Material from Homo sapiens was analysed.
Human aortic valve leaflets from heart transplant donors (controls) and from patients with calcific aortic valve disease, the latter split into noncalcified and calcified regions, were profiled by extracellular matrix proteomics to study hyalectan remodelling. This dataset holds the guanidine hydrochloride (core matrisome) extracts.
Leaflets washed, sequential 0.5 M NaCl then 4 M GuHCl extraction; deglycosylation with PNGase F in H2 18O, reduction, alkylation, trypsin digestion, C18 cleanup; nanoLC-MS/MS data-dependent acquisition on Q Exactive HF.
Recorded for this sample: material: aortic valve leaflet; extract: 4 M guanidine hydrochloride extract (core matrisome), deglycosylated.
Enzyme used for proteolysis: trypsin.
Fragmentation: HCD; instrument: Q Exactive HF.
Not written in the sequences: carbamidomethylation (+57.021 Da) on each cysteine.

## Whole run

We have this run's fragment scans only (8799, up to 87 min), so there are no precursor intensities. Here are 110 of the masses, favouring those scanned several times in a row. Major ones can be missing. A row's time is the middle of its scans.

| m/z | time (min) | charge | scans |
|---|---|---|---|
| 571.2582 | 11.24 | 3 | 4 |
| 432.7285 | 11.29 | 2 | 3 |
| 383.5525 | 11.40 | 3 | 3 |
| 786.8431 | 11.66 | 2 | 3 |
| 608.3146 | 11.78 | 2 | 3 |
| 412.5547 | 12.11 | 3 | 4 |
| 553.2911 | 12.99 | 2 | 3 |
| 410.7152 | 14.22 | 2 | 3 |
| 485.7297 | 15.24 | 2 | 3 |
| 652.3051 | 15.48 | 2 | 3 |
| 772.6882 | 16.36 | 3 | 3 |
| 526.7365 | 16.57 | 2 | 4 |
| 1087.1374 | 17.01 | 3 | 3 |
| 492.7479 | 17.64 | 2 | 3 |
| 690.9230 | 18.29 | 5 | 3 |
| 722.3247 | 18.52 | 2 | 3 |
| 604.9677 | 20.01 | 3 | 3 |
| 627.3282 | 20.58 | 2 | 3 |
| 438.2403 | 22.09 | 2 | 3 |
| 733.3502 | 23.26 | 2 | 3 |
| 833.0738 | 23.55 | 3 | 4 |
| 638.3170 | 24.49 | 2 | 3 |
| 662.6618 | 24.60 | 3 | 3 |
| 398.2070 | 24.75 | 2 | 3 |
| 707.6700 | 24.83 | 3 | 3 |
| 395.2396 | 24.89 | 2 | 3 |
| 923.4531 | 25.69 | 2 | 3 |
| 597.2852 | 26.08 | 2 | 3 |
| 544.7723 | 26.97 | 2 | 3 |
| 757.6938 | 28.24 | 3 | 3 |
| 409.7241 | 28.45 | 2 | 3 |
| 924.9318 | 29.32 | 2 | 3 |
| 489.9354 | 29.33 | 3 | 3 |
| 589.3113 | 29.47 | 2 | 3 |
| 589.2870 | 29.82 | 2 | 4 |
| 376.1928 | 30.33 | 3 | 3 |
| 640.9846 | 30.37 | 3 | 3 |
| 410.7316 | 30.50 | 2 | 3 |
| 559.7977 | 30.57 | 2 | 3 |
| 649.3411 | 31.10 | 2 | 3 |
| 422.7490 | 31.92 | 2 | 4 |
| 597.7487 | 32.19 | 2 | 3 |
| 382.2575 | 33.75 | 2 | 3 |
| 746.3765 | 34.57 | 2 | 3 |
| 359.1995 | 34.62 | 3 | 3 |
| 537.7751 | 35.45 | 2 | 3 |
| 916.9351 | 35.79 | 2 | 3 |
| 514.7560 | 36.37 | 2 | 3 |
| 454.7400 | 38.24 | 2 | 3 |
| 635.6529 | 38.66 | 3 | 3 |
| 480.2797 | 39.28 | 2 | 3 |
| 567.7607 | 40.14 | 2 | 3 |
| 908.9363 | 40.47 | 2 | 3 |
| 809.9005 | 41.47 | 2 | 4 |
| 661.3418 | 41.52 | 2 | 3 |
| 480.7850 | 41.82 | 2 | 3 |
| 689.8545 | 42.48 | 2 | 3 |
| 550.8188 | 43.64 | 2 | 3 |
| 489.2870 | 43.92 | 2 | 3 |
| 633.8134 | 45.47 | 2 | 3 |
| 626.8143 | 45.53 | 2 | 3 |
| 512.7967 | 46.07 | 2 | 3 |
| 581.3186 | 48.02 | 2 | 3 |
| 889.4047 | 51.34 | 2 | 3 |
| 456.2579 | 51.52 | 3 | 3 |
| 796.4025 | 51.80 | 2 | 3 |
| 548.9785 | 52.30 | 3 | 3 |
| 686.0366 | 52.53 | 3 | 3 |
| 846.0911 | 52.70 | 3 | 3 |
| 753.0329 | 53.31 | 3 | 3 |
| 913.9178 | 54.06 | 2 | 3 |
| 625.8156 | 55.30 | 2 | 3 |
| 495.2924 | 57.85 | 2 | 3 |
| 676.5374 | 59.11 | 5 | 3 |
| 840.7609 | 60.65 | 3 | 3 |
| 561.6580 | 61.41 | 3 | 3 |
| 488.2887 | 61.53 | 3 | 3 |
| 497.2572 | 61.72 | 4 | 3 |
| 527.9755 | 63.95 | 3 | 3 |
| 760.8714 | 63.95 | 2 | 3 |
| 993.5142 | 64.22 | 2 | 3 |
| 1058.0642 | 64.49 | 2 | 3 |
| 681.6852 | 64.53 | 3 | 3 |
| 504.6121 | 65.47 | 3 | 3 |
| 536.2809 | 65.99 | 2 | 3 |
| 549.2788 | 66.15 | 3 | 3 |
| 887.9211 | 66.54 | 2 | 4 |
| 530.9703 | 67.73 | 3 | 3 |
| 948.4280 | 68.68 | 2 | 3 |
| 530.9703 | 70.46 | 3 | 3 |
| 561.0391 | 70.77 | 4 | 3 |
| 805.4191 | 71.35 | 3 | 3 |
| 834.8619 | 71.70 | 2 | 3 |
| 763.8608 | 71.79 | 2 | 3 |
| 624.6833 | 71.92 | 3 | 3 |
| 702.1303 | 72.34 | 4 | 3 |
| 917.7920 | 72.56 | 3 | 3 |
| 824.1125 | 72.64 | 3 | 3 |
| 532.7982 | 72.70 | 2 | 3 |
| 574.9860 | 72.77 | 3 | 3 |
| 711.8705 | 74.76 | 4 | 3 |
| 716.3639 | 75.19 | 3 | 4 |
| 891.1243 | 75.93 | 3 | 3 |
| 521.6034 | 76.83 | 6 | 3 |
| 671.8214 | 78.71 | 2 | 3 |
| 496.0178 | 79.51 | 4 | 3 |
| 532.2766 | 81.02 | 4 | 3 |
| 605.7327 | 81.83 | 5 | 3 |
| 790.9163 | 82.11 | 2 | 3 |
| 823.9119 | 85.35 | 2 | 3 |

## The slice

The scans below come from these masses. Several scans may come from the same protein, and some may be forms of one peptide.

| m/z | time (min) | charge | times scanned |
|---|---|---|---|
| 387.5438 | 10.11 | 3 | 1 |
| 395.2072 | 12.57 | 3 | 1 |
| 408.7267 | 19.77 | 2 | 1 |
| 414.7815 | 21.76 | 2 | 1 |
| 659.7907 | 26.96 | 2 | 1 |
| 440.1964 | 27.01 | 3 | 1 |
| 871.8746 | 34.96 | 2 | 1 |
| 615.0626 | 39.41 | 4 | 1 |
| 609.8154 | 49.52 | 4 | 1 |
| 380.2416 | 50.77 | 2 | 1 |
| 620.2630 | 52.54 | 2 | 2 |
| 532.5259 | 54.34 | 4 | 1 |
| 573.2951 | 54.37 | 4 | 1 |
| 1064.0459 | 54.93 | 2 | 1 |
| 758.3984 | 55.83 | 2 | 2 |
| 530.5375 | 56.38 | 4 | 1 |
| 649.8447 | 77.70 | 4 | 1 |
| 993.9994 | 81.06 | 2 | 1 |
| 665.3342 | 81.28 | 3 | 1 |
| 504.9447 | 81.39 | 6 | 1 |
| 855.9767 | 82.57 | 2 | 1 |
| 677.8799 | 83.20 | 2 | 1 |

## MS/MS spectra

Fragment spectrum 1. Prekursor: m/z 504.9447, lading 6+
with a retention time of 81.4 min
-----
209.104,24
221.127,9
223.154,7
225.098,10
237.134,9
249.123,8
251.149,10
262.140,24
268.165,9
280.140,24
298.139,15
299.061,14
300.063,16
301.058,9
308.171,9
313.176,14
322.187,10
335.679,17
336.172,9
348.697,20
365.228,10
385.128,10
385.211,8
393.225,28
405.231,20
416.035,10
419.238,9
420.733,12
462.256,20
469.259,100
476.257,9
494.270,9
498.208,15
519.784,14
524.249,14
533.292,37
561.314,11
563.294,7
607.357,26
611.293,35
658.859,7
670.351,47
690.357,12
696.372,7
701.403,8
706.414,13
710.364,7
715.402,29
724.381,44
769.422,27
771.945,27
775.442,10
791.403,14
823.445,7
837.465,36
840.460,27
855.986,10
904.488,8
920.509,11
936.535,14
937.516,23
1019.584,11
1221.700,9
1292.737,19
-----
Proposed peptides: {"LLSHCLLVTLAAHLPAEFTPAVHASLDK": "secure"}
Source protein: Hemoglobin subunit alpha (HBA1, P69905) (or a close relative)
Marked peaks: y9^2 = 469.259 | y6 = 670.351 | b6 = 724.381 | y5 = 533.292 | b7 = 837.465 | b5 = 611.293 | b13^2 = 715.402 | internal LAAH = 393.225 | y8 = 840.460 | b14^2 = 771.945 | y7 = 769.422 | y2 = 262.140 | internal AAH = 280.140 | internal AH = 209.104 | y9 = 937.516 | y4 = 462.256 | b12 = 1292.737 | y6^2 = 335.679 | internal PAE = 298.139 | y10^2 = 519.784 | y9^3 = 313.176 | b8 = 936.535 | y8^2 = 420.733 | b17^2 = 920.509 | internal HL = 251.149 | internal AHL = 322.187 | b16^2 = 855.986 | internal SH = 225.098 | internal SHC = 385.128 | internal PAV = 268.165 | b11 = 1221.700 | internal AVH = 308.171 | internal FT-CO = 221.127 | b7^2 = 419.238 | internal VH = 237.134 | y25^3 = 904.488 | internal FT = 249.123 | y7^2 = 385.211 | internal HL-CO = 223.154 | internal PAVHAS = 563.294

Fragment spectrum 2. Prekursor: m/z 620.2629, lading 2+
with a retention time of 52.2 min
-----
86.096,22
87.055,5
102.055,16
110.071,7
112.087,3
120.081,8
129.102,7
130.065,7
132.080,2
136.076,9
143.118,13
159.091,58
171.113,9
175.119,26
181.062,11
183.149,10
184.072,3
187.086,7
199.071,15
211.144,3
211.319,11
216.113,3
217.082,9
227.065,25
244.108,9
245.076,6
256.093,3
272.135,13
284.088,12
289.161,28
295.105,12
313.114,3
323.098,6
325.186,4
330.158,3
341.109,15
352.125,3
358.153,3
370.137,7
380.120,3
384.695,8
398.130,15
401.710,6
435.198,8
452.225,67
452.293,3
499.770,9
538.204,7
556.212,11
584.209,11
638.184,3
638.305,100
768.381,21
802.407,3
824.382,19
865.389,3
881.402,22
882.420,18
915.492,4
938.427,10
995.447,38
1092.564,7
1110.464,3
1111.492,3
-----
Proposed peptides: {"EDGGGWWYNR": "secure"}
Source protein: Fibrinogen beta chain (FGB, P02675)
Marked peaks: y4 = 638.305 | y3 = 452.225 | W immonium = 159.091 | y8 = 995.447 | y2 = 289.161 | y1 = 175.119 | b2-H2O = 227.065 | y6 = 881.402 | y5 = 824.382 | a1 = 102.055 | b4-H2O = 341.109 | b5-H2O = 398.130 | y2-NH3 = 272.135 | b3-H2O = 284.088 | b6-H2O = 584.209 | y7 = 938.427 | a2 = 217.082 | Y immonium = 136.076 | internal GW = 244.108 | y3-NH3 = 435.198 | b2 = 245.076 | N immonium = 87.055 | y9 = 1110.464 | R-NH3 immonium = 112.087 | internal GW-CO = 216.113 | internal GGGW = 358.153

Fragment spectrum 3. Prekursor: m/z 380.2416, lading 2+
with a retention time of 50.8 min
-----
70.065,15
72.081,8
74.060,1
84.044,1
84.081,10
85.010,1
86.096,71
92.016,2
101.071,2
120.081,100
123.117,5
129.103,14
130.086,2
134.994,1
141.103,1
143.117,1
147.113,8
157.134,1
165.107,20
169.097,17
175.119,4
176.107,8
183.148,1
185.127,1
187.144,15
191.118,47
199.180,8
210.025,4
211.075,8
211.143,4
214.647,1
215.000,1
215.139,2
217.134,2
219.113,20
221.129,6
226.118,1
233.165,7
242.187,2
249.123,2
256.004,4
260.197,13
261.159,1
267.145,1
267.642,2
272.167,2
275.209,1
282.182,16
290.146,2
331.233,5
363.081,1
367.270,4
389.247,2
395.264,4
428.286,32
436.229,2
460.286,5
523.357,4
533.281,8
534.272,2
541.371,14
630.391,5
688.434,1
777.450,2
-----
Proposed peptides: {"AFLPALK": "secure"}
Source protein: Protein 4.2 (EPB42, P16452)
Marked peaks: F immonium = 120.081 | L/I immonium = 86.096 | a2 = 191.118 | y4 = 428.286 | b2 = 219.113 | internal PA = 169.097 | internal LPA = 282.182 | P immonium = 70.065 | y1-H2O = 129.103 | y5 = 541.371 | y2 = 260.197 | K-NH3 immonium = 84.081 | y1 = 147.113 | internal FL-CO = 233.165 | y3 = 331.233 | internal LPAL = 395.264 | internal LP = 211.143 | y1-NH3 = 130.086 | y2-H2O = 242.187 | internal LP-CO = 183.148 | internal FL = 261.159 | y6 = 688.434 | internal AL-CO = 157.134 | y4^2 = 214.647 | internal AL = 185.127 | internal PA-CO = 141.103

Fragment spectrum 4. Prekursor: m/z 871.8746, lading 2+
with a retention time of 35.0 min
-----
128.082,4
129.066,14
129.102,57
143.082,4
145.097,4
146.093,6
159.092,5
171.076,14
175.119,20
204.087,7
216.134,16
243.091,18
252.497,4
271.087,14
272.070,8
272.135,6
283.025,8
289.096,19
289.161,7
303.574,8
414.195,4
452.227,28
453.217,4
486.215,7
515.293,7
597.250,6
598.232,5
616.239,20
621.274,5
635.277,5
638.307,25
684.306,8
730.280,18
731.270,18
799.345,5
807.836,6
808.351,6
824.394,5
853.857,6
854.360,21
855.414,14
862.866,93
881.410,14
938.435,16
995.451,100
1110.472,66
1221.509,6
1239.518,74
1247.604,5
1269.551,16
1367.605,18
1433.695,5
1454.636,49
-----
Compared with scan 2, the neutral mass is about 503.22 Da heavier. Recurring here: scan 2's y2, y3, y4, y5, y6, y7, y8 and y9.
Proposed peptides: {"QCSKEDGGGWWYNR": "secure"}
Source protein: Fibrinogen beta chain (FGB, P02675)
Marked peaks: y8 = 995.451 | prec-H2O^2 = 862.866 | y10 = 1239.518 | y9 = 1110.472 | y12 = 1454.636 | y3 = 452.227 | y4 = 638.307 | b5-NH3 = 616.239 | y1 = 175.119 | b2 = 289.096 | y11 = 1367.605 | b6-H2O = 730.280 | b6-NH3 = 731.270 | internal SK = 216.134 | y7 = 938.435 | b2-H2O = 271.087 | y6 = 881.410 | y11^2 = 684.306 | b2-NH3 = 272.070 | y2 = 289.161 | b4-H2O = 486.215 | y10-H2O = 1221.509 | y13^2 = 807.836 | y2-NH3 = 272.135 | y4-NH3 = 621.274 | y5 = 824.394 | W immonium = 159.092

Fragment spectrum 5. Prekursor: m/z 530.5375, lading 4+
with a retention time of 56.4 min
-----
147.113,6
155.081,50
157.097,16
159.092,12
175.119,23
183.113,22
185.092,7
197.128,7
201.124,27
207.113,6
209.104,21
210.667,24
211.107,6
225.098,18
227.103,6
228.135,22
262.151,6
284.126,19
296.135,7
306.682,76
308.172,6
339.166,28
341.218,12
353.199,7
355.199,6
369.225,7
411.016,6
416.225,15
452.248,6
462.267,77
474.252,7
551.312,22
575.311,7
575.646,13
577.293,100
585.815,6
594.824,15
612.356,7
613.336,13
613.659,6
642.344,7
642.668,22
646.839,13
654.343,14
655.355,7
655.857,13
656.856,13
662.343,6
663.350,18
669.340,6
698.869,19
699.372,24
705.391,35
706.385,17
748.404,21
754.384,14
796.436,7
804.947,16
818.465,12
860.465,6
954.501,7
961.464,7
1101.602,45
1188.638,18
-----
Proposed peptides: {"GPEVQLVAHSPWLKDSLSR": "secure"}
Source protein: Complement C4-B (C4B, P0C0L5) (or a close relative)
Marked peaks: y5 = 577.293 | y4 = 462.267 | b2 = 155.081 | y9 = 1101.602 | y6 = 705.391 | internal SL = 201.124 | b13-NH3^2 = 699.372 | y1 = 175.119 | y9^2 = 551.312 | internal VQ = 228.135 | internal SL-H2O = 183.113 | y13^2 = 748.404 | internal AH = 209.104 | b3 = 284.126 | y12^2 = 698.869 | internal HS = 225.098 | y11^2 = 663.350 | y10 = 1188.638 | b7-NH3 = 706.385 | y14^2 = 804.947 | internal SP-CO = 157.097 | y10^2 = 594.824 | y11-H2O^2 = 654.343 | internal VQL = 341.218 | y7 = 818.465 | W immonium = 159.092 | y14-NH3^2 = 796.436 | internal SP = 185.092 | y6^2 = 353.199 | internal AHS = 296.135 | internal VAH = 308.172 | y2 = 262.151 | y10-H2O^2 = 585.815 | y15-NH3^2 = 860.465 | internal PE = 227.103

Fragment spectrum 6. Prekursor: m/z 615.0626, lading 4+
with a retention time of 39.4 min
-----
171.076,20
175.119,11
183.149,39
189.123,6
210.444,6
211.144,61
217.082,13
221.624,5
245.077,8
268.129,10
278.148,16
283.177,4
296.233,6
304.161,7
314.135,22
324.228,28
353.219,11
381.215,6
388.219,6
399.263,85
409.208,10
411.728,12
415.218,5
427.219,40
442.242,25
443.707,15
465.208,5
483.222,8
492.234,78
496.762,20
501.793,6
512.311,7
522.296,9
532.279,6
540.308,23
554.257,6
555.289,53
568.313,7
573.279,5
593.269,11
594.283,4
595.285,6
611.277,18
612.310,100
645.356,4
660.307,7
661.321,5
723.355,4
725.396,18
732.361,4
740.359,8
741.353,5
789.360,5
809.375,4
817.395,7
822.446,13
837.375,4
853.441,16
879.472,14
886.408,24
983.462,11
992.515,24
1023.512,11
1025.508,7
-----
Proposed peptides: {"GARGPTGKPGPKGTSGGDGPP(+15.99)GPPGER": "outside chance", "GARGPTGKPGP(+15.99)KGTSGGDGPPGPPGER": "outside chance"}
Positional isomers that this scan does not fully resolve.
Source protein: Collagen alpha-1(XI) chain (COL11A1, P12107), if the peptide is right
Marked peaks (top candidate): y6 = 612.310 | y5 = 555.289 | b8 = 725.396 | y5^2 = 278.148 | b10 = 879.472 | b9 = 822.446 | b9^2 = 411.728 | y1 = 175.119 | internal GPP(+15.99) = 268.129 | y2 = 304.161 | y6-NH3 = 595.285 | y16^2 = 741.353 | internal GKP = 283.177 | y18-H2O^2 = 809.375

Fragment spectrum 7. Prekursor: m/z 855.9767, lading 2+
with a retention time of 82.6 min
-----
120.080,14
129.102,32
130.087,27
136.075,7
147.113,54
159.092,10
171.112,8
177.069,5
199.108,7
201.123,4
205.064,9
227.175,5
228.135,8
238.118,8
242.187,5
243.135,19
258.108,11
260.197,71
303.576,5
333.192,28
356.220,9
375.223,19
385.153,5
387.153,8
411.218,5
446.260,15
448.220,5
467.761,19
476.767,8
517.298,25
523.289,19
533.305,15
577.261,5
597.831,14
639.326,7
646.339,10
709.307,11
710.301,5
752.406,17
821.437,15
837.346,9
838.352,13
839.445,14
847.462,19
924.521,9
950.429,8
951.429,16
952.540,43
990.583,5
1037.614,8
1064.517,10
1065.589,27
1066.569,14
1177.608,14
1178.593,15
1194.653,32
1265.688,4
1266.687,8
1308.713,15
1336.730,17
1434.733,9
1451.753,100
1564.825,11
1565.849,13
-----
Proposed peptides: {"RFSTFLSLLEAADLK": "secure"}
Source protein: Periostin (POSTN, Q15063)
Marked peaks: b13 = 1451.753 | y2 = 260.197 | y1 = 147.113 | b10 = 1194.653 | y1-H2O = 129.102 | y1-NH3 = 130.087 | y5 = 517.298 | prec-NH3^2 = 847.462 | y3 = 375.223 | internal LE = 243.135 | b8-H2O^2 = 467.761 | b6 = 752.406 | b12 = 1336.730 | y4 = 446.260 | b9^2 = 533.305 | b7-H2O = 821.437 | b7 = 839.445 | b10^2 = 597.831 | F immonium = 120.080 | b14 = 1564.825 | internal AAD = 258.108 | y6 = 646.339 | b13-NH3 = 1434.733 | internal LLE = 356.220 | internal EAAD = 387.153 | b8^2 = 476.767 | b5 = 639.326 | y2-H2O = 242.187 | b7-H2O^2 = 411.218 | internal LL = 227.175 | b11 = 1265.688 | internal LS = 201.123
Likely interfering peptide: M(+15.99)GPTELLIEMEDWK, charge 2, m/z 854.41; its peaks: b2 = 205.064 | y2 = 333.192 | y3 = 448.220 | y4 = 577.261 | y6 = 837.346 | y7 = 950.429

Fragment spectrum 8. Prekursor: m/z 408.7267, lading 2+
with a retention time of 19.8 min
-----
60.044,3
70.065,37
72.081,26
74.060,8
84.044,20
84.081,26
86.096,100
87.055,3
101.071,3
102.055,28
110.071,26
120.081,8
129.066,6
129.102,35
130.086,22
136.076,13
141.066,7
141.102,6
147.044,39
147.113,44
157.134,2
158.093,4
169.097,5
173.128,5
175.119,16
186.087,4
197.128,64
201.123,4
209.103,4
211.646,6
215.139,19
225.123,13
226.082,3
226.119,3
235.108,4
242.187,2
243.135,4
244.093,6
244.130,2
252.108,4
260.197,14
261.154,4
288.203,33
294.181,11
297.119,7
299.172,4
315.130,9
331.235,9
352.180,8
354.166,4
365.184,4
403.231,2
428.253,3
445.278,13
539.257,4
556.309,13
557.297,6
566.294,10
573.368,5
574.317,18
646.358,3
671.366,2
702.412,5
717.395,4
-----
Proposed peptides: {"ELENALK": "secure"}
Source protein: Complement component C7 (C7, P10643) (or a close relative)
Marked peaks: L/I immonium = 86.096 | y1 = 147.113 | y1-H2O = 129.102 | a1 = 102.055 | K-NH3 immonium = 84.081 | y1-NH3 = 130.086 | E-H2O immonium = 84.044 | a2 = 215.139 | y5 = 574.317 | y2 = 260.197 | y5-H2O = 556.309 | y4 = 445.278 | b2-H2O = 225.123 | internal ENA = 315.130 | y3 = 331.235 | internal ENA-H2O = 297.119 | y5-NH3 = 557.297 | internal NAL = 299.172 | b2 = 243.135 | b3-H2O = 354.166 | N immonium = 87.055 | y4-NH3 = 428.253 | y2-H2O = 242.187

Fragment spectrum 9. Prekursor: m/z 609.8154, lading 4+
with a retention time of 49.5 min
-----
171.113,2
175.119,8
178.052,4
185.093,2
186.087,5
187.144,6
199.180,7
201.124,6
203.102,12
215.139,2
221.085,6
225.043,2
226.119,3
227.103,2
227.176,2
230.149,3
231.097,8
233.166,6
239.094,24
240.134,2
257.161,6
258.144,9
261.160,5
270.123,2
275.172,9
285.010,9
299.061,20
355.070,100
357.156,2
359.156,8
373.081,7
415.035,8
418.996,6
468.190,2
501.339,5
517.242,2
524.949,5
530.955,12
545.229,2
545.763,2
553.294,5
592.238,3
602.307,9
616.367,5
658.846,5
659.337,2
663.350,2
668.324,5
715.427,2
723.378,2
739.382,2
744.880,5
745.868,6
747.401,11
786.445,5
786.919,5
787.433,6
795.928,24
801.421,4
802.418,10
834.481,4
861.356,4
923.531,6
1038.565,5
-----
Proposed peptides: {"TEQWSTLPPETKDHAVDLIQK": "secure"}
Source protein: Complement C4-B (C4B, P0C0L5) (or a close relative)
Marked peaks: y14^2 = 795.928 | a2 = 203.102 | y14^3 = 530.955 | y13^2 = 747.401 | y2 = 275.172 | y2-NH3 = 258.144 | b2 = 231.097 | b3 = 359.156 | y8 = 923.531 | y2-H2O = 257.161 | internal PPETKD = 668.324 | y9 = 1038.565 | y5 = 616.367 | y4 = 501.339 | y14-H2O^2 = 786.919 | internal PPETK = 553.294

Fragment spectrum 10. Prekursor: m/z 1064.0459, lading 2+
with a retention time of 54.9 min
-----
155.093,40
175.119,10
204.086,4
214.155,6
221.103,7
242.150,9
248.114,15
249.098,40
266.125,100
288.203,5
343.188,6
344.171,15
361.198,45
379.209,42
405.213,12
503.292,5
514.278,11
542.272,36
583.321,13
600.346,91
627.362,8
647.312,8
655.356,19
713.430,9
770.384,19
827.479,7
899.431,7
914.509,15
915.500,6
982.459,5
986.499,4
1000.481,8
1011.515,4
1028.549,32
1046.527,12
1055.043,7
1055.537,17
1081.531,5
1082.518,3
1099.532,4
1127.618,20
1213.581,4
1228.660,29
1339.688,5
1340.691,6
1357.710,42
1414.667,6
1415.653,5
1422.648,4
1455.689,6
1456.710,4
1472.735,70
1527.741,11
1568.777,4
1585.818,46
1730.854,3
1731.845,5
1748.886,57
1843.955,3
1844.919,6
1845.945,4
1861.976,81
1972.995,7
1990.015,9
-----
Proposed peptides: {"HQLYIDETVNSNIPTNLR": "secure"}
Source protein: Fibrinogen beta chain (FGB, P02675)
Marked peaks: b2 = 266.125 | y5 = 600.346 | y16 = 1861.976 | y13 = 1472.735 | y15 = 1748.886 | y14 = 1585.818 | b3-H2O = 361.198 | y12 = 1357.710 | b3 = 379.209 | b2-NH3 = 249.098 | b4 = 542.272 | y9 = 1028.549 | y11 = 1228.660 | y10 = 1127.618 | b6 = 770.384 | b5 = 655.356 | prec-NH3^2 = 1055.537 | b2-H2O = 248.114 | y8 = 914.509 | y5-NH3 = 583.321 | internal QLY = 405.213 | b13 = 1527.741 | a4 = 514.278 | y1 = 175.119 | y17 = 1990.015 | y6 = 713.430 | internal QL = 242.150 | a5 = 627.362 | b8 = 1000.481 | y7 = 827.479 | prec-H2O^2 = 1055.043 | b7 = 899.431 | y17-NH3 = 1972.995 | b12 = 1414.667 | internal QL-CO = 214.155 | y16-NH3 = 1844.919 | y12-NH3 = 1340.691 | y15-NH3 = 1731.845 | y2 = 288.203 | b9-H2O = 1081.531 | y12-H2O = 1339.688 | b8-H2O = 982.459 | y4 = 503.292 | b9 = 1099.532 | b10 = 1213.581 | y14-NH3 = 1568.777 | y9-NH3 = 1011.515 | y17-H2O^2 = 986.499 | y15-H2O = 1730.854 | b9-NH3 = 1082.518 | y16-H2O = 1843.955

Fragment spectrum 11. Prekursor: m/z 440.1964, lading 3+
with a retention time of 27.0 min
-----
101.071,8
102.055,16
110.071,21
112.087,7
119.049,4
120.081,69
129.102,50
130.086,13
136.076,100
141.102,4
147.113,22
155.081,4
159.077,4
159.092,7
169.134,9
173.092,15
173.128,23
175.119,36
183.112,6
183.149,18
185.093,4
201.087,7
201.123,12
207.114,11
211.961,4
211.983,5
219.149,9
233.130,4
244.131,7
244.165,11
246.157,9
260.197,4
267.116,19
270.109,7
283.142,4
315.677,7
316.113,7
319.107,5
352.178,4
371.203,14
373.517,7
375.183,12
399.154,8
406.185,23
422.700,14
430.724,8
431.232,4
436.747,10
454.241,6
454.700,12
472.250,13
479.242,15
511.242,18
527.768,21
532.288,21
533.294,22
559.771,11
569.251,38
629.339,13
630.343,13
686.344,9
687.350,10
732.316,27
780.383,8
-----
Proposed peptides: {"AEDTAVYYCAR": "secure"}
Source protein: Immunoglobulin alpha-2 heavy chain (P0DOX2) (or a close relative)
Marked peaks: Y immonium = 136.076 | y4 = 569.251 | y1 = 175.119 | y5 = 732.316 | y3 = 406.185 | E immonium = 102.055 | a2 = 173.092 | y2 = 246.157 | b4-H2O = 399.154 | R-NH3 immonium = 112.087 | b3 = 316.113 | b2 = 201.087

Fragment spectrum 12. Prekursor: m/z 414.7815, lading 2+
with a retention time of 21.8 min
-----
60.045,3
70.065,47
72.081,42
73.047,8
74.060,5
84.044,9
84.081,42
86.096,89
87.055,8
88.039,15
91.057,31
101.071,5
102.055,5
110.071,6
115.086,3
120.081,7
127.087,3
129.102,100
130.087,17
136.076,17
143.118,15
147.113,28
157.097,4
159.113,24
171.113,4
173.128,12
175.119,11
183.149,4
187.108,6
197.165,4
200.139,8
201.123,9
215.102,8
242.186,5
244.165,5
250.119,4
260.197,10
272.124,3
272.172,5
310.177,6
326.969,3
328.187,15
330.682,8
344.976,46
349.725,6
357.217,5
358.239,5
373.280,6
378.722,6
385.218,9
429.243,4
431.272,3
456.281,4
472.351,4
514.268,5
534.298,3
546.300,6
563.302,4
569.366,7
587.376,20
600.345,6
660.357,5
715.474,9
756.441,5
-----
Proposed peptides: {"LKEVVLK": "outside chance", "LVDLKLK": "outside chance", "ISALALLK": "outside chance"}
Different peptides fit this precursor.
Marked peaks (top candidate): y1-H2O = 129.102 | L/I immonium = 86.096 | V immonium = 72.081 | K-NH3 immonium = 84.081 | y1 = 147.113 | y5 = 587.376 | y1-NH3 = 130.087 | internal EVV = 328.187 | y2 = 260.197 | E-H2O immonium = 84.044 | y6 = 715.474 | b5 = 569.366 | internal EVV-H2O = 310.177 | y6-NH3^2 = 349.725 | y6^2 = 358.239 | E immonium = 102.055 | b2 = 242.186 | internal KEVV = 456.281

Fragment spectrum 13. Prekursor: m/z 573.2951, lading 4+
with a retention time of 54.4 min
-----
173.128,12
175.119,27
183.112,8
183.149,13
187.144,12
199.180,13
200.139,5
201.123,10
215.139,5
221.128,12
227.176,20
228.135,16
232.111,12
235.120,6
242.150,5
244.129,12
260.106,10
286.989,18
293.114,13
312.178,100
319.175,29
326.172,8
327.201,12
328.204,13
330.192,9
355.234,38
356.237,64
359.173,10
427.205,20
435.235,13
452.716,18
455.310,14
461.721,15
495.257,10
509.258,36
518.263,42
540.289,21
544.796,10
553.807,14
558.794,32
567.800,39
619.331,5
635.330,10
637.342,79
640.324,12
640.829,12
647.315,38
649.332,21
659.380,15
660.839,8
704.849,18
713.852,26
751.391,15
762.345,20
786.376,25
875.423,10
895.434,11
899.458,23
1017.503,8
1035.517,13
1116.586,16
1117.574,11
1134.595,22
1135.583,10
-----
Proposed peptides: {"EGAIHREELVYELNPLDHR": "secure"}
Source protein: Complement C4-B (C4B, P0C0L5) (or a close relative)
Marked peaks: y2 = 312.178 | y5 = 637.342 | b9^2 = 518.263 | b10^2 = 567.800 | b9-H2O^2 = 509.258 | b10-H2O^2 = 558.794 | y5^2 = 319.175 | y1 = 175.119 | b12^2 = 713.852 | b10 = 1134.595 | b11^2 = 649.332 | y4 = 540.289 | y3 = 427.205 | b12-H2O^2 = 704.849 | b8-H2O^2 = 452.716 | b10-H2O = 1116.586 | internal LN = 228.135 | b8^2 = 461.721 | y6 = 751.391 | internal YE = 293.114 | b9 = 1035.517 | b11-H2O^2 iso1 = 640.829 | b11-H2O^2 = 640.324 | b10-NH3 = 1117.574 | b9-H2O = 1017.503 | internal PLD = 326.172 | y5-H2O = 619.331 | internal LN-CO = 200.139 | internal GAI = 242.150

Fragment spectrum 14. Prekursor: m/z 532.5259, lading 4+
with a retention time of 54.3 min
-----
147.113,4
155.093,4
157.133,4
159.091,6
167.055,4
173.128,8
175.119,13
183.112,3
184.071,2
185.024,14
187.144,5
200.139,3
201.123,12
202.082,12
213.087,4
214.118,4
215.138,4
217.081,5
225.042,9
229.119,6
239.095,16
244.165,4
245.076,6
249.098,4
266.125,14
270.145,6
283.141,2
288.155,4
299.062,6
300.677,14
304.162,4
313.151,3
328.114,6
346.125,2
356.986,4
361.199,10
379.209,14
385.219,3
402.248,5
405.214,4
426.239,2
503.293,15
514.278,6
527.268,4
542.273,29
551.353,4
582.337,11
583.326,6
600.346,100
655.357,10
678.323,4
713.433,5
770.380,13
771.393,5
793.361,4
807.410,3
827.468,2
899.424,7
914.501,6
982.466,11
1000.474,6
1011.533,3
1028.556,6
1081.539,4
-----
Same neutral mass as scan 10, at another charge. Shared peaks include scan 10's b8, y1, y4, y5, y6, y7, y8 and y9.
Proposed peptides: {"HQLYIDETVNSNIPTNLR": "secure"}
Source protein: Fibrinogen beta chain (FGB, P02675)
Marked peaks: y5 = 600.346 | b4 = 542.273 | y4 = 503.293 | b2 = 266.125 | y5^2 = 300.677 | b3 = 379.209 | y1 = 175.119 | b6 = 770.380 | internal NS = 202.082 | internal TV = 201.123 | b8-H2O = 982.466 | y5-H2O = 582.337 | b5 = 655.357 | b3-H2O = 361.199 | internal TV-CO = 173.128 | b7 = 899.424 | b8 = 1000.474 | internal ID = 229.119 | a4 = 514.278 | y5-NH3 = 583.326 | internal DET-H2O = 328.114 | y9 = 1028.556 | internal DE = 245.076 | y8 = 914.501 | y3 = 402.248 | y6 = 713.433 | internal DE-CO = 217.081 | b2-NH3 = 249.098 | internal QLY = 405.214 | internal VN = 214.118 | b9-H2O = 1081.539 | internal TV-H2O = 183.112 | y3-NH3 = 385.219 | internal PTN = 313.151 | y7 = 827.468 | internal NS-H2O = 184.071 | internal DET = 346.125

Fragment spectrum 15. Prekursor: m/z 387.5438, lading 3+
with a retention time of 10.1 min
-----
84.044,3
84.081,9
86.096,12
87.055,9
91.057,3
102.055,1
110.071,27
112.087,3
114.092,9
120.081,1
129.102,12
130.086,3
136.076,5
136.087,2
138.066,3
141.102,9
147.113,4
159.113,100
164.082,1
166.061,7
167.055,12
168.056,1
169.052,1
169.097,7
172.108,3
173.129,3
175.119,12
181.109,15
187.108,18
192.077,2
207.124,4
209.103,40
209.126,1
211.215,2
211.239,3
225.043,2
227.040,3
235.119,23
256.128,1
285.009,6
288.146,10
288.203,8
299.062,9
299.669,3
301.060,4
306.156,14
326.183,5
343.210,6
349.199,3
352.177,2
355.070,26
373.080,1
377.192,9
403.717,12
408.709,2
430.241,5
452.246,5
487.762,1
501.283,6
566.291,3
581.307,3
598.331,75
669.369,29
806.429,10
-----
Proposed peptides: {"SVAPHAPASPAR": "secure"}
Source protein: Apolipoprotein A-V (APOA5, Q6Q788)
Marked peaks: a2 = 159.113 | y6 = 598.331 | internal HA = 209.103 | y7 = 669.369 | H immonium = 110.071 | internal PH = 235.119 | b2 = 187.108 | internal HA-CO = 181.109 | internal APH = 306.156 | y1 = 175.119 | y8^2 = 403.717 | y8 = 806.429 | internal APHA = 377.192 | b2-H2O = 169.097 | y3 = 343.210 | y5 = 501.283 | y3-NH3 = 326.183 | y4 = 430.241 | y9^2 = 452.246 | internal PH-CO = 207.124 | y6^2 = 299.669 | y6-NH3 = 581.307 | R-NH3 immonium = 112.087 | y3^2 = 172.108 | internal PAS = 256.128 | y10^2 = 487.762

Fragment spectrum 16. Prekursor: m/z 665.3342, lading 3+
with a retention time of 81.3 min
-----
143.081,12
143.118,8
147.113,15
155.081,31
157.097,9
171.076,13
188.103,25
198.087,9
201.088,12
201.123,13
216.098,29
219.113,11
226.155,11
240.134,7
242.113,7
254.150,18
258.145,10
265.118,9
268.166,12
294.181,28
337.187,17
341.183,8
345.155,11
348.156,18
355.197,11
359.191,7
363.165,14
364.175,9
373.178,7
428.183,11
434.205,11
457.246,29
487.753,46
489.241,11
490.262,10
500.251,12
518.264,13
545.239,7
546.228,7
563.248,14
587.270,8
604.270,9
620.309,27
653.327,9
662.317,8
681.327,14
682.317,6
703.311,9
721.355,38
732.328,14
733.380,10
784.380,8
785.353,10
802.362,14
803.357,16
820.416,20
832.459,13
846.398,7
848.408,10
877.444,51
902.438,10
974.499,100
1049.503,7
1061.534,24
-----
Proposed peptides: {"NTFAEVTGLSPGVTYYFK": "secure"}
Source protein: Fibronectin (FN1, P02751)
Marked peaks: y8 = 974.499 | y7 = 877.444 | y8^2 = 487.753 | y5 = 721.355 | internal PG = 155.081 | y3 = 457.246 | b2 = 216.098 | y2 = 294.181 | y4 = 620.309 | a2 = 188.103 | y9 = 1061.534 | y6 = 820.416 | internal FAE = 348.156 | internal PGV = 254.150 | b8-NH3 = 803.357 | y1 = 147.113 | internal PGVTYY = 681.327 | b5 = 563.248 | b3 = 363.165 | internal VT = 201.123 | internal PGVTY = 518.264 | internal AE = 201.088 | b3-H2O = 345.155 | internal FA = 219.113 | internal TYY = 428.183 | b4 = 434.205 | internal GLSP = 355.197 | internal VTG = 258.145 | internal GV = 157.097 | b2-H2O = 198.087 | internal TY = 265.118 | b6 = 662.317 | internal SPGV = 341.183 | internal TGLS = 359.191 | b5-H2O = 545.239 | internal SPG = 242.113 | internal VTG-H2O = 240.134
Likely interfering peptide: KVEGTAFVIFGIQDGEQR, charge 3, m/z 665.35; its peaks: y4 = 489.241 | y5 = 604.270 | y6 = 732.328 | b8 = 832.459 | y8 = 902.438 | y9 = 1049.503

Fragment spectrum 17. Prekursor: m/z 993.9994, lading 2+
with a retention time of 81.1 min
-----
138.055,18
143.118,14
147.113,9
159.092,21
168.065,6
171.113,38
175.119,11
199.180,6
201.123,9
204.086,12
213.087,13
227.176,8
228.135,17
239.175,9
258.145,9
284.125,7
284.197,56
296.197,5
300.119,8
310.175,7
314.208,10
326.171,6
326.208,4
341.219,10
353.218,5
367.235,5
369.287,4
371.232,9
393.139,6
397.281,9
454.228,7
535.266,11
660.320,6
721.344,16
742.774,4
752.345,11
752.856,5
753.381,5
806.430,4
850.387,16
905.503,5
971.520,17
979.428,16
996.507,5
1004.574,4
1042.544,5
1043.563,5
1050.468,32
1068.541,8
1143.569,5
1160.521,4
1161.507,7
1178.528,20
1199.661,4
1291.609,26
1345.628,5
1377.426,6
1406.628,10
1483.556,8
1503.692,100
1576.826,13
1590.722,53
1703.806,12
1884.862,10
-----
Proposed peptides: {"AVLLSPDLQAEEWSCLR": "secure"}
Source protein: MAM domain-containing protein 2 (MAMDC2, Q7Z304)
Marked peaks: y12 = 1503.692 | b3 = 284.197 | y13 = 1590.722 | b2 = 171.113 | y8 = 1050.468 | y10 = 1291.609 | W immonium = 159.092 | y9 = 1178.528 | y5 = 721.344 | y6 = 850.387 | y7 = 979.428 | a2 = 143.118 | internal PD = 213.087 | y14 = 1703.806 | y12^2 = 752.345 | y4 = 535.266 | y1 = 175.119 | internal LLS = 314.208 | y11 = 1406.628 | internal LS = 201.123 | b4 = 397.281 | internal LL = 227.176 | internal SPD = 300.119 | internal PDLQ = 454.228 | y9-NH3 = 1161.507 | internal LL-CO = 199.180 | internal PDL = 326.171 | internal LLS-H2O = 296.197 | a4 = 369.287 | y9-H2O = 1160.521

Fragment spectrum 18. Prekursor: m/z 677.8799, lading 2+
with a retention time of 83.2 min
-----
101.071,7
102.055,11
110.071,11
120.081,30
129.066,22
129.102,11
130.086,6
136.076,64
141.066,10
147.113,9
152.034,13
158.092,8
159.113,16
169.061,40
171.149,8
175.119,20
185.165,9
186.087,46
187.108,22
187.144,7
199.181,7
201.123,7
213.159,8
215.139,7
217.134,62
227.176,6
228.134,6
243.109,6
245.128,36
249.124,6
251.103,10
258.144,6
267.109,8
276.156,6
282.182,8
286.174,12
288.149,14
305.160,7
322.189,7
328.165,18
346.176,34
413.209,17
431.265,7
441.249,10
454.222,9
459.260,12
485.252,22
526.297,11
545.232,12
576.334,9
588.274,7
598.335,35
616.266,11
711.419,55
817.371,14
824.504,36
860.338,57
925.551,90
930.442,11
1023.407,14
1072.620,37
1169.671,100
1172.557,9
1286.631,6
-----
Proposed peptides: {"GQPFTIILYFR": "secure"}
Source protein: Protein 4.2 (EPB42, P16452)
Marked peaks: y9 = 1169.671 | y7 = 925.551 | Y immonium = 136.076 | internal PF-CO = 217.134 | y5 = 711.419 | b2 = 186.087 | b2-NH3 = 169.061 | y8 = 1072.620 | internal PF = 245.128 | y6 = 824.504 | y4 = 598.335 | internal PFT = 346.176 | F immonium = 120.081 | y3 = 485.252 | y1 = 175.119 | internal PFT-H2O = 328.165 | internal PFTI = 459.260 | y9-H2O^2 = 576.334 | a2 = 158.092 | internal TI-CO = 187.144 | Q immonium = 101.071 | internal II-CO = 199.181 | y2 = 322.189 | y2-NH3 = 305.160 | internal TI = 215.139 | internal II = 227.176 | internal FT = 249.124

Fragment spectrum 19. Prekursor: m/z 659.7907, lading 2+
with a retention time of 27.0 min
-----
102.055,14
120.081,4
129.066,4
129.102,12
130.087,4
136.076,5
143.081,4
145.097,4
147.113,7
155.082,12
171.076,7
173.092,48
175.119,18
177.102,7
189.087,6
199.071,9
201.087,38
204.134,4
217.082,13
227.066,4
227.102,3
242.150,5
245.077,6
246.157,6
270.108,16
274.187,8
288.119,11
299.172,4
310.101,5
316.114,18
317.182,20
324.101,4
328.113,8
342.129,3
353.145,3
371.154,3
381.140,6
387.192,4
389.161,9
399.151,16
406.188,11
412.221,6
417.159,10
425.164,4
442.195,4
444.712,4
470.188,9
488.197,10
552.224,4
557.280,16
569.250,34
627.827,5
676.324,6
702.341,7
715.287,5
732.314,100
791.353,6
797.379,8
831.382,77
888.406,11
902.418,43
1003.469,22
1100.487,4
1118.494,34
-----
Same neutral mass as scan 11, at another charge and at about the same time. The peaks in common include scan 11's b2, b3, y1, y2, y3, y4 and y5.
Proposed peptides: {"AEDTAVYYCAR": "secure"}
Source protein: Immunoglobulin alpha-2 heavy chain (P0DOX2) (or a close relative)
Marked peaks: y5 = 732.314 | y6 = 831.382 | a2 = 173.092 | y7 = 902.418 | b2 = 201.087 | y4 = 569.250 | y9 = 1118.494 | y8 = 1003.469 | y1 = 175.119 | b3 = 316.114 | b4-H2O = 399.151 | E immonium = 102.055 | internal DT = 217.082 | y3 = 406.188 | a3 = 288.119 | b4 = 417.159 | b5 = 488.197 | b5-H2O = 470.188 | y3-NH3 = 389.161 | internal DT-H2O = 199.071 | y2 = 246.157 | internal DT-CO = 189.087 | internal ED = 245.077 | Y immonium = 136.076 | y5-NH3 = 715.287 | y9-H2O = 1100.487 | y4-NH3 = 552.224 | internal ED-H2O = 227.066 | internal YC = 324.101

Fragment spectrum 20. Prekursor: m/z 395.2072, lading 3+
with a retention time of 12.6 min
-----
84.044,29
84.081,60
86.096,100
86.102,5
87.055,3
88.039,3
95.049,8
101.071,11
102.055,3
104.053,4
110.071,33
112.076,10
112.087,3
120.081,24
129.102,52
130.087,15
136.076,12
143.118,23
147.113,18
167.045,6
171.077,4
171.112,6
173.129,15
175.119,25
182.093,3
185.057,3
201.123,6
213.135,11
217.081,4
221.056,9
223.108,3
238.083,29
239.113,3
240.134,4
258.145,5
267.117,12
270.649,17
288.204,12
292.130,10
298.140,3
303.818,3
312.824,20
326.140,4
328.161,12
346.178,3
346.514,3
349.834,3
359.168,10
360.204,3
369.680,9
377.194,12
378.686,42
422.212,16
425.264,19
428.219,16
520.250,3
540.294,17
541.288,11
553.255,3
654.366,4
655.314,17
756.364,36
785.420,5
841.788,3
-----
Proposed peptides: {"RKPM(+15.99)DDHLR": "probable"}
Source protein: Centrosomal protein 20 (CEP20, Q96NB1)
Marked peaks: L/I immonium = 86.096 | K-NH3 immonium = 84.081 | H immonium = 110.071 | y1 = 175.119 | y3 = 425.264 | y4^2 = 270.649 | y4 = 540.294 | y5 = 655.314 | y5^2 = 328.161 | y2 = 288.204 | y3^2 = 213.135 | M immonium = 104.053 | R-NH3 immonium = 112.087 | D immonium = 88.039

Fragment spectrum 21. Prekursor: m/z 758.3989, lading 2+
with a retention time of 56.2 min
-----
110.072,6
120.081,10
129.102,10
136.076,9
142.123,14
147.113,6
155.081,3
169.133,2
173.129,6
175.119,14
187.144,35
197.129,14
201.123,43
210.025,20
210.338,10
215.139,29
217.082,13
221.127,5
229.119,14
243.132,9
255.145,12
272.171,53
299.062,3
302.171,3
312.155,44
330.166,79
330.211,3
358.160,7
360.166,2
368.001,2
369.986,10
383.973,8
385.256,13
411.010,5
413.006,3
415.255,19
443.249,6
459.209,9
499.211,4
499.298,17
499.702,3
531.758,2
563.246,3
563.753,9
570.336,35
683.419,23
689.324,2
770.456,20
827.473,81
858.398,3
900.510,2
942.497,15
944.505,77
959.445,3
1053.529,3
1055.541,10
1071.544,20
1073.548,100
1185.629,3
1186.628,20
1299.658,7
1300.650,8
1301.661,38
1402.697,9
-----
Proposed peptides: no reliable match

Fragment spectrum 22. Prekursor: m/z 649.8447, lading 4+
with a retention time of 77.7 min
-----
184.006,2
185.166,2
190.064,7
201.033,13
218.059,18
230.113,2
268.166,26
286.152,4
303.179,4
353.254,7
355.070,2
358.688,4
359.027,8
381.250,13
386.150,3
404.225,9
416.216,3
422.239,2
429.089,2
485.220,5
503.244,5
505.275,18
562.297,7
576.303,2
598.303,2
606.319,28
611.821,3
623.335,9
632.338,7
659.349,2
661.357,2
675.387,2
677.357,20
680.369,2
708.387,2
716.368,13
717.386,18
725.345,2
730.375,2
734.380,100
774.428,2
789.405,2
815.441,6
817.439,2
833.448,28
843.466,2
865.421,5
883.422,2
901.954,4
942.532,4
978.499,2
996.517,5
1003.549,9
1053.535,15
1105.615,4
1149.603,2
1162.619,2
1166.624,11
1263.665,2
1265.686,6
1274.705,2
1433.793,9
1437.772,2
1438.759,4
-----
Proposed peptides: {"GCPAVLPIDHVYGTLGIVGATTTQR": "secure"}
Source protein: Periostin (POSTN, Q15063)
Marked peaks: y7 = 734.380 | y5 = 606.319 | y8 = 833.448 | internal PAV = 268.166 | y6 = 677.357 | b2 = 218.059 | y4 = 505.275 | y7-H2O = 716.368 | internal PAVL = 381.250 | y10 = 1003.549 | y3 = 404.225 | a2 = 190.064 | internal PIDHV = 562.297 | y8-H2O = 815.441 | b5 = 485.220 | y7-H2O^2 = 358.688 | y2-NH3 = 286.152 | y2 = 303.179 | b4 = 386.150 | y13 = 1274.705 | y14 = 1437.772 | internal TQ = 230.113 | y6-H2O = 659.349 | b6 = 598.303

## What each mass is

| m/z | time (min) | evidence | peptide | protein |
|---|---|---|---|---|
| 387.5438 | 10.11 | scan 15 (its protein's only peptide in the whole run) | SVAPHAPASPAR | APOA5 (rests on one peptide) |
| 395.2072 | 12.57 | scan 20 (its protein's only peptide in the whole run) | RKPM(+15.99)DDHLR | CEP20 (rests on one peptide) |
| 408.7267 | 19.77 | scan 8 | ELENALK | C7 (or a close relative) |
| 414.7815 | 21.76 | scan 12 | LKEVVLK (only a guess) | - |
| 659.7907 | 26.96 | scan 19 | AEDTAVYYCAR | Immunoglobulin alpha-2 heavy chain (P0DOX2) (or a close relative) |
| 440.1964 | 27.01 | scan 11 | AEDTAVYYCAR | Immunoglobulin alpha-2 heavy chain (P0DOX2) (or a close relative) |
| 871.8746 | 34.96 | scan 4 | QCSKEDGGGWWYNR | FGB |
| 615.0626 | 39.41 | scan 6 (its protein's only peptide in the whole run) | GARGPTGKPGPKGTSGGDGPP(+15.99)GPPGER (only a guess) | COL11A1, if the peptide is right (rests on one peptide) |
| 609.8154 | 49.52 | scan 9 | TEQWSTLPPETKDHAVDLIQK | C4B (or a close relative) |
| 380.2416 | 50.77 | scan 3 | AFLPALK | EPB42 |
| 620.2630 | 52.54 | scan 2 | EDGGGWWYNR | FGB |
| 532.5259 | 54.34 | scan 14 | HQLYIDETVNSNIPTNLR | FGB |
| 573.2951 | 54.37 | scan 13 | EGAIHREELVYELNPLDHR | C4B (or a close relative) |
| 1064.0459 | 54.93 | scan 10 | HQLYIDETVNSNIPTNLR | FGB |
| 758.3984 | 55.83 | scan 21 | unknown | - |
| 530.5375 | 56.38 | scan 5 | GPEVQLVAHSPWLKDSLSR | C4B (or a close relative) |
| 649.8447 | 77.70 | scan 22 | GCPAVLPIDHVYGTLGIVGATTTQR | POSTN |
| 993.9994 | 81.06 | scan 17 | AVLLSPDLQAEEWSCLR | MAMDC2 |
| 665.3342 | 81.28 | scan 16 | NTFAEVTGLSPGVTYYFK | FN1 |
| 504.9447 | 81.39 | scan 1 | LLSHCLLVTLAAHLPAEFTPAVHASLDK | HBA1 (or a close relative) |
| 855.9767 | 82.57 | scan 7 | RFSTFLSLLEAADLK | POSTN |
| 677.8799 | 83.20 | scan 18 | GQPFTIILYFR | EPB42 |

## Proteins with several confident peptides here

- Scans 2, 4, 10 and 14: 3 peptides of Fibrinogen beta chain (FGB, P02675). These scans cover residues 179-196 and 423-436 of its 491 residues.
- Scans 3 and 18: 2 peptides of Protein 4.2 (EPB42, P16452). These scans cover residues 36-46 and 51-57 of its 691 residues.
- Scans 5, 9 and 13: 3 peptides of Complement C4-B (C4B, P0C0L5). These scans cover residues 105-123, 936-954 and 1031-1051 of its 1744 residues. Each could also come from a close relative.
- Scans 7 and 22: 2 peptides of Periostin (POSTN, Q15063). These scans cover residues 91-115 and 508-522 of its 836 residues.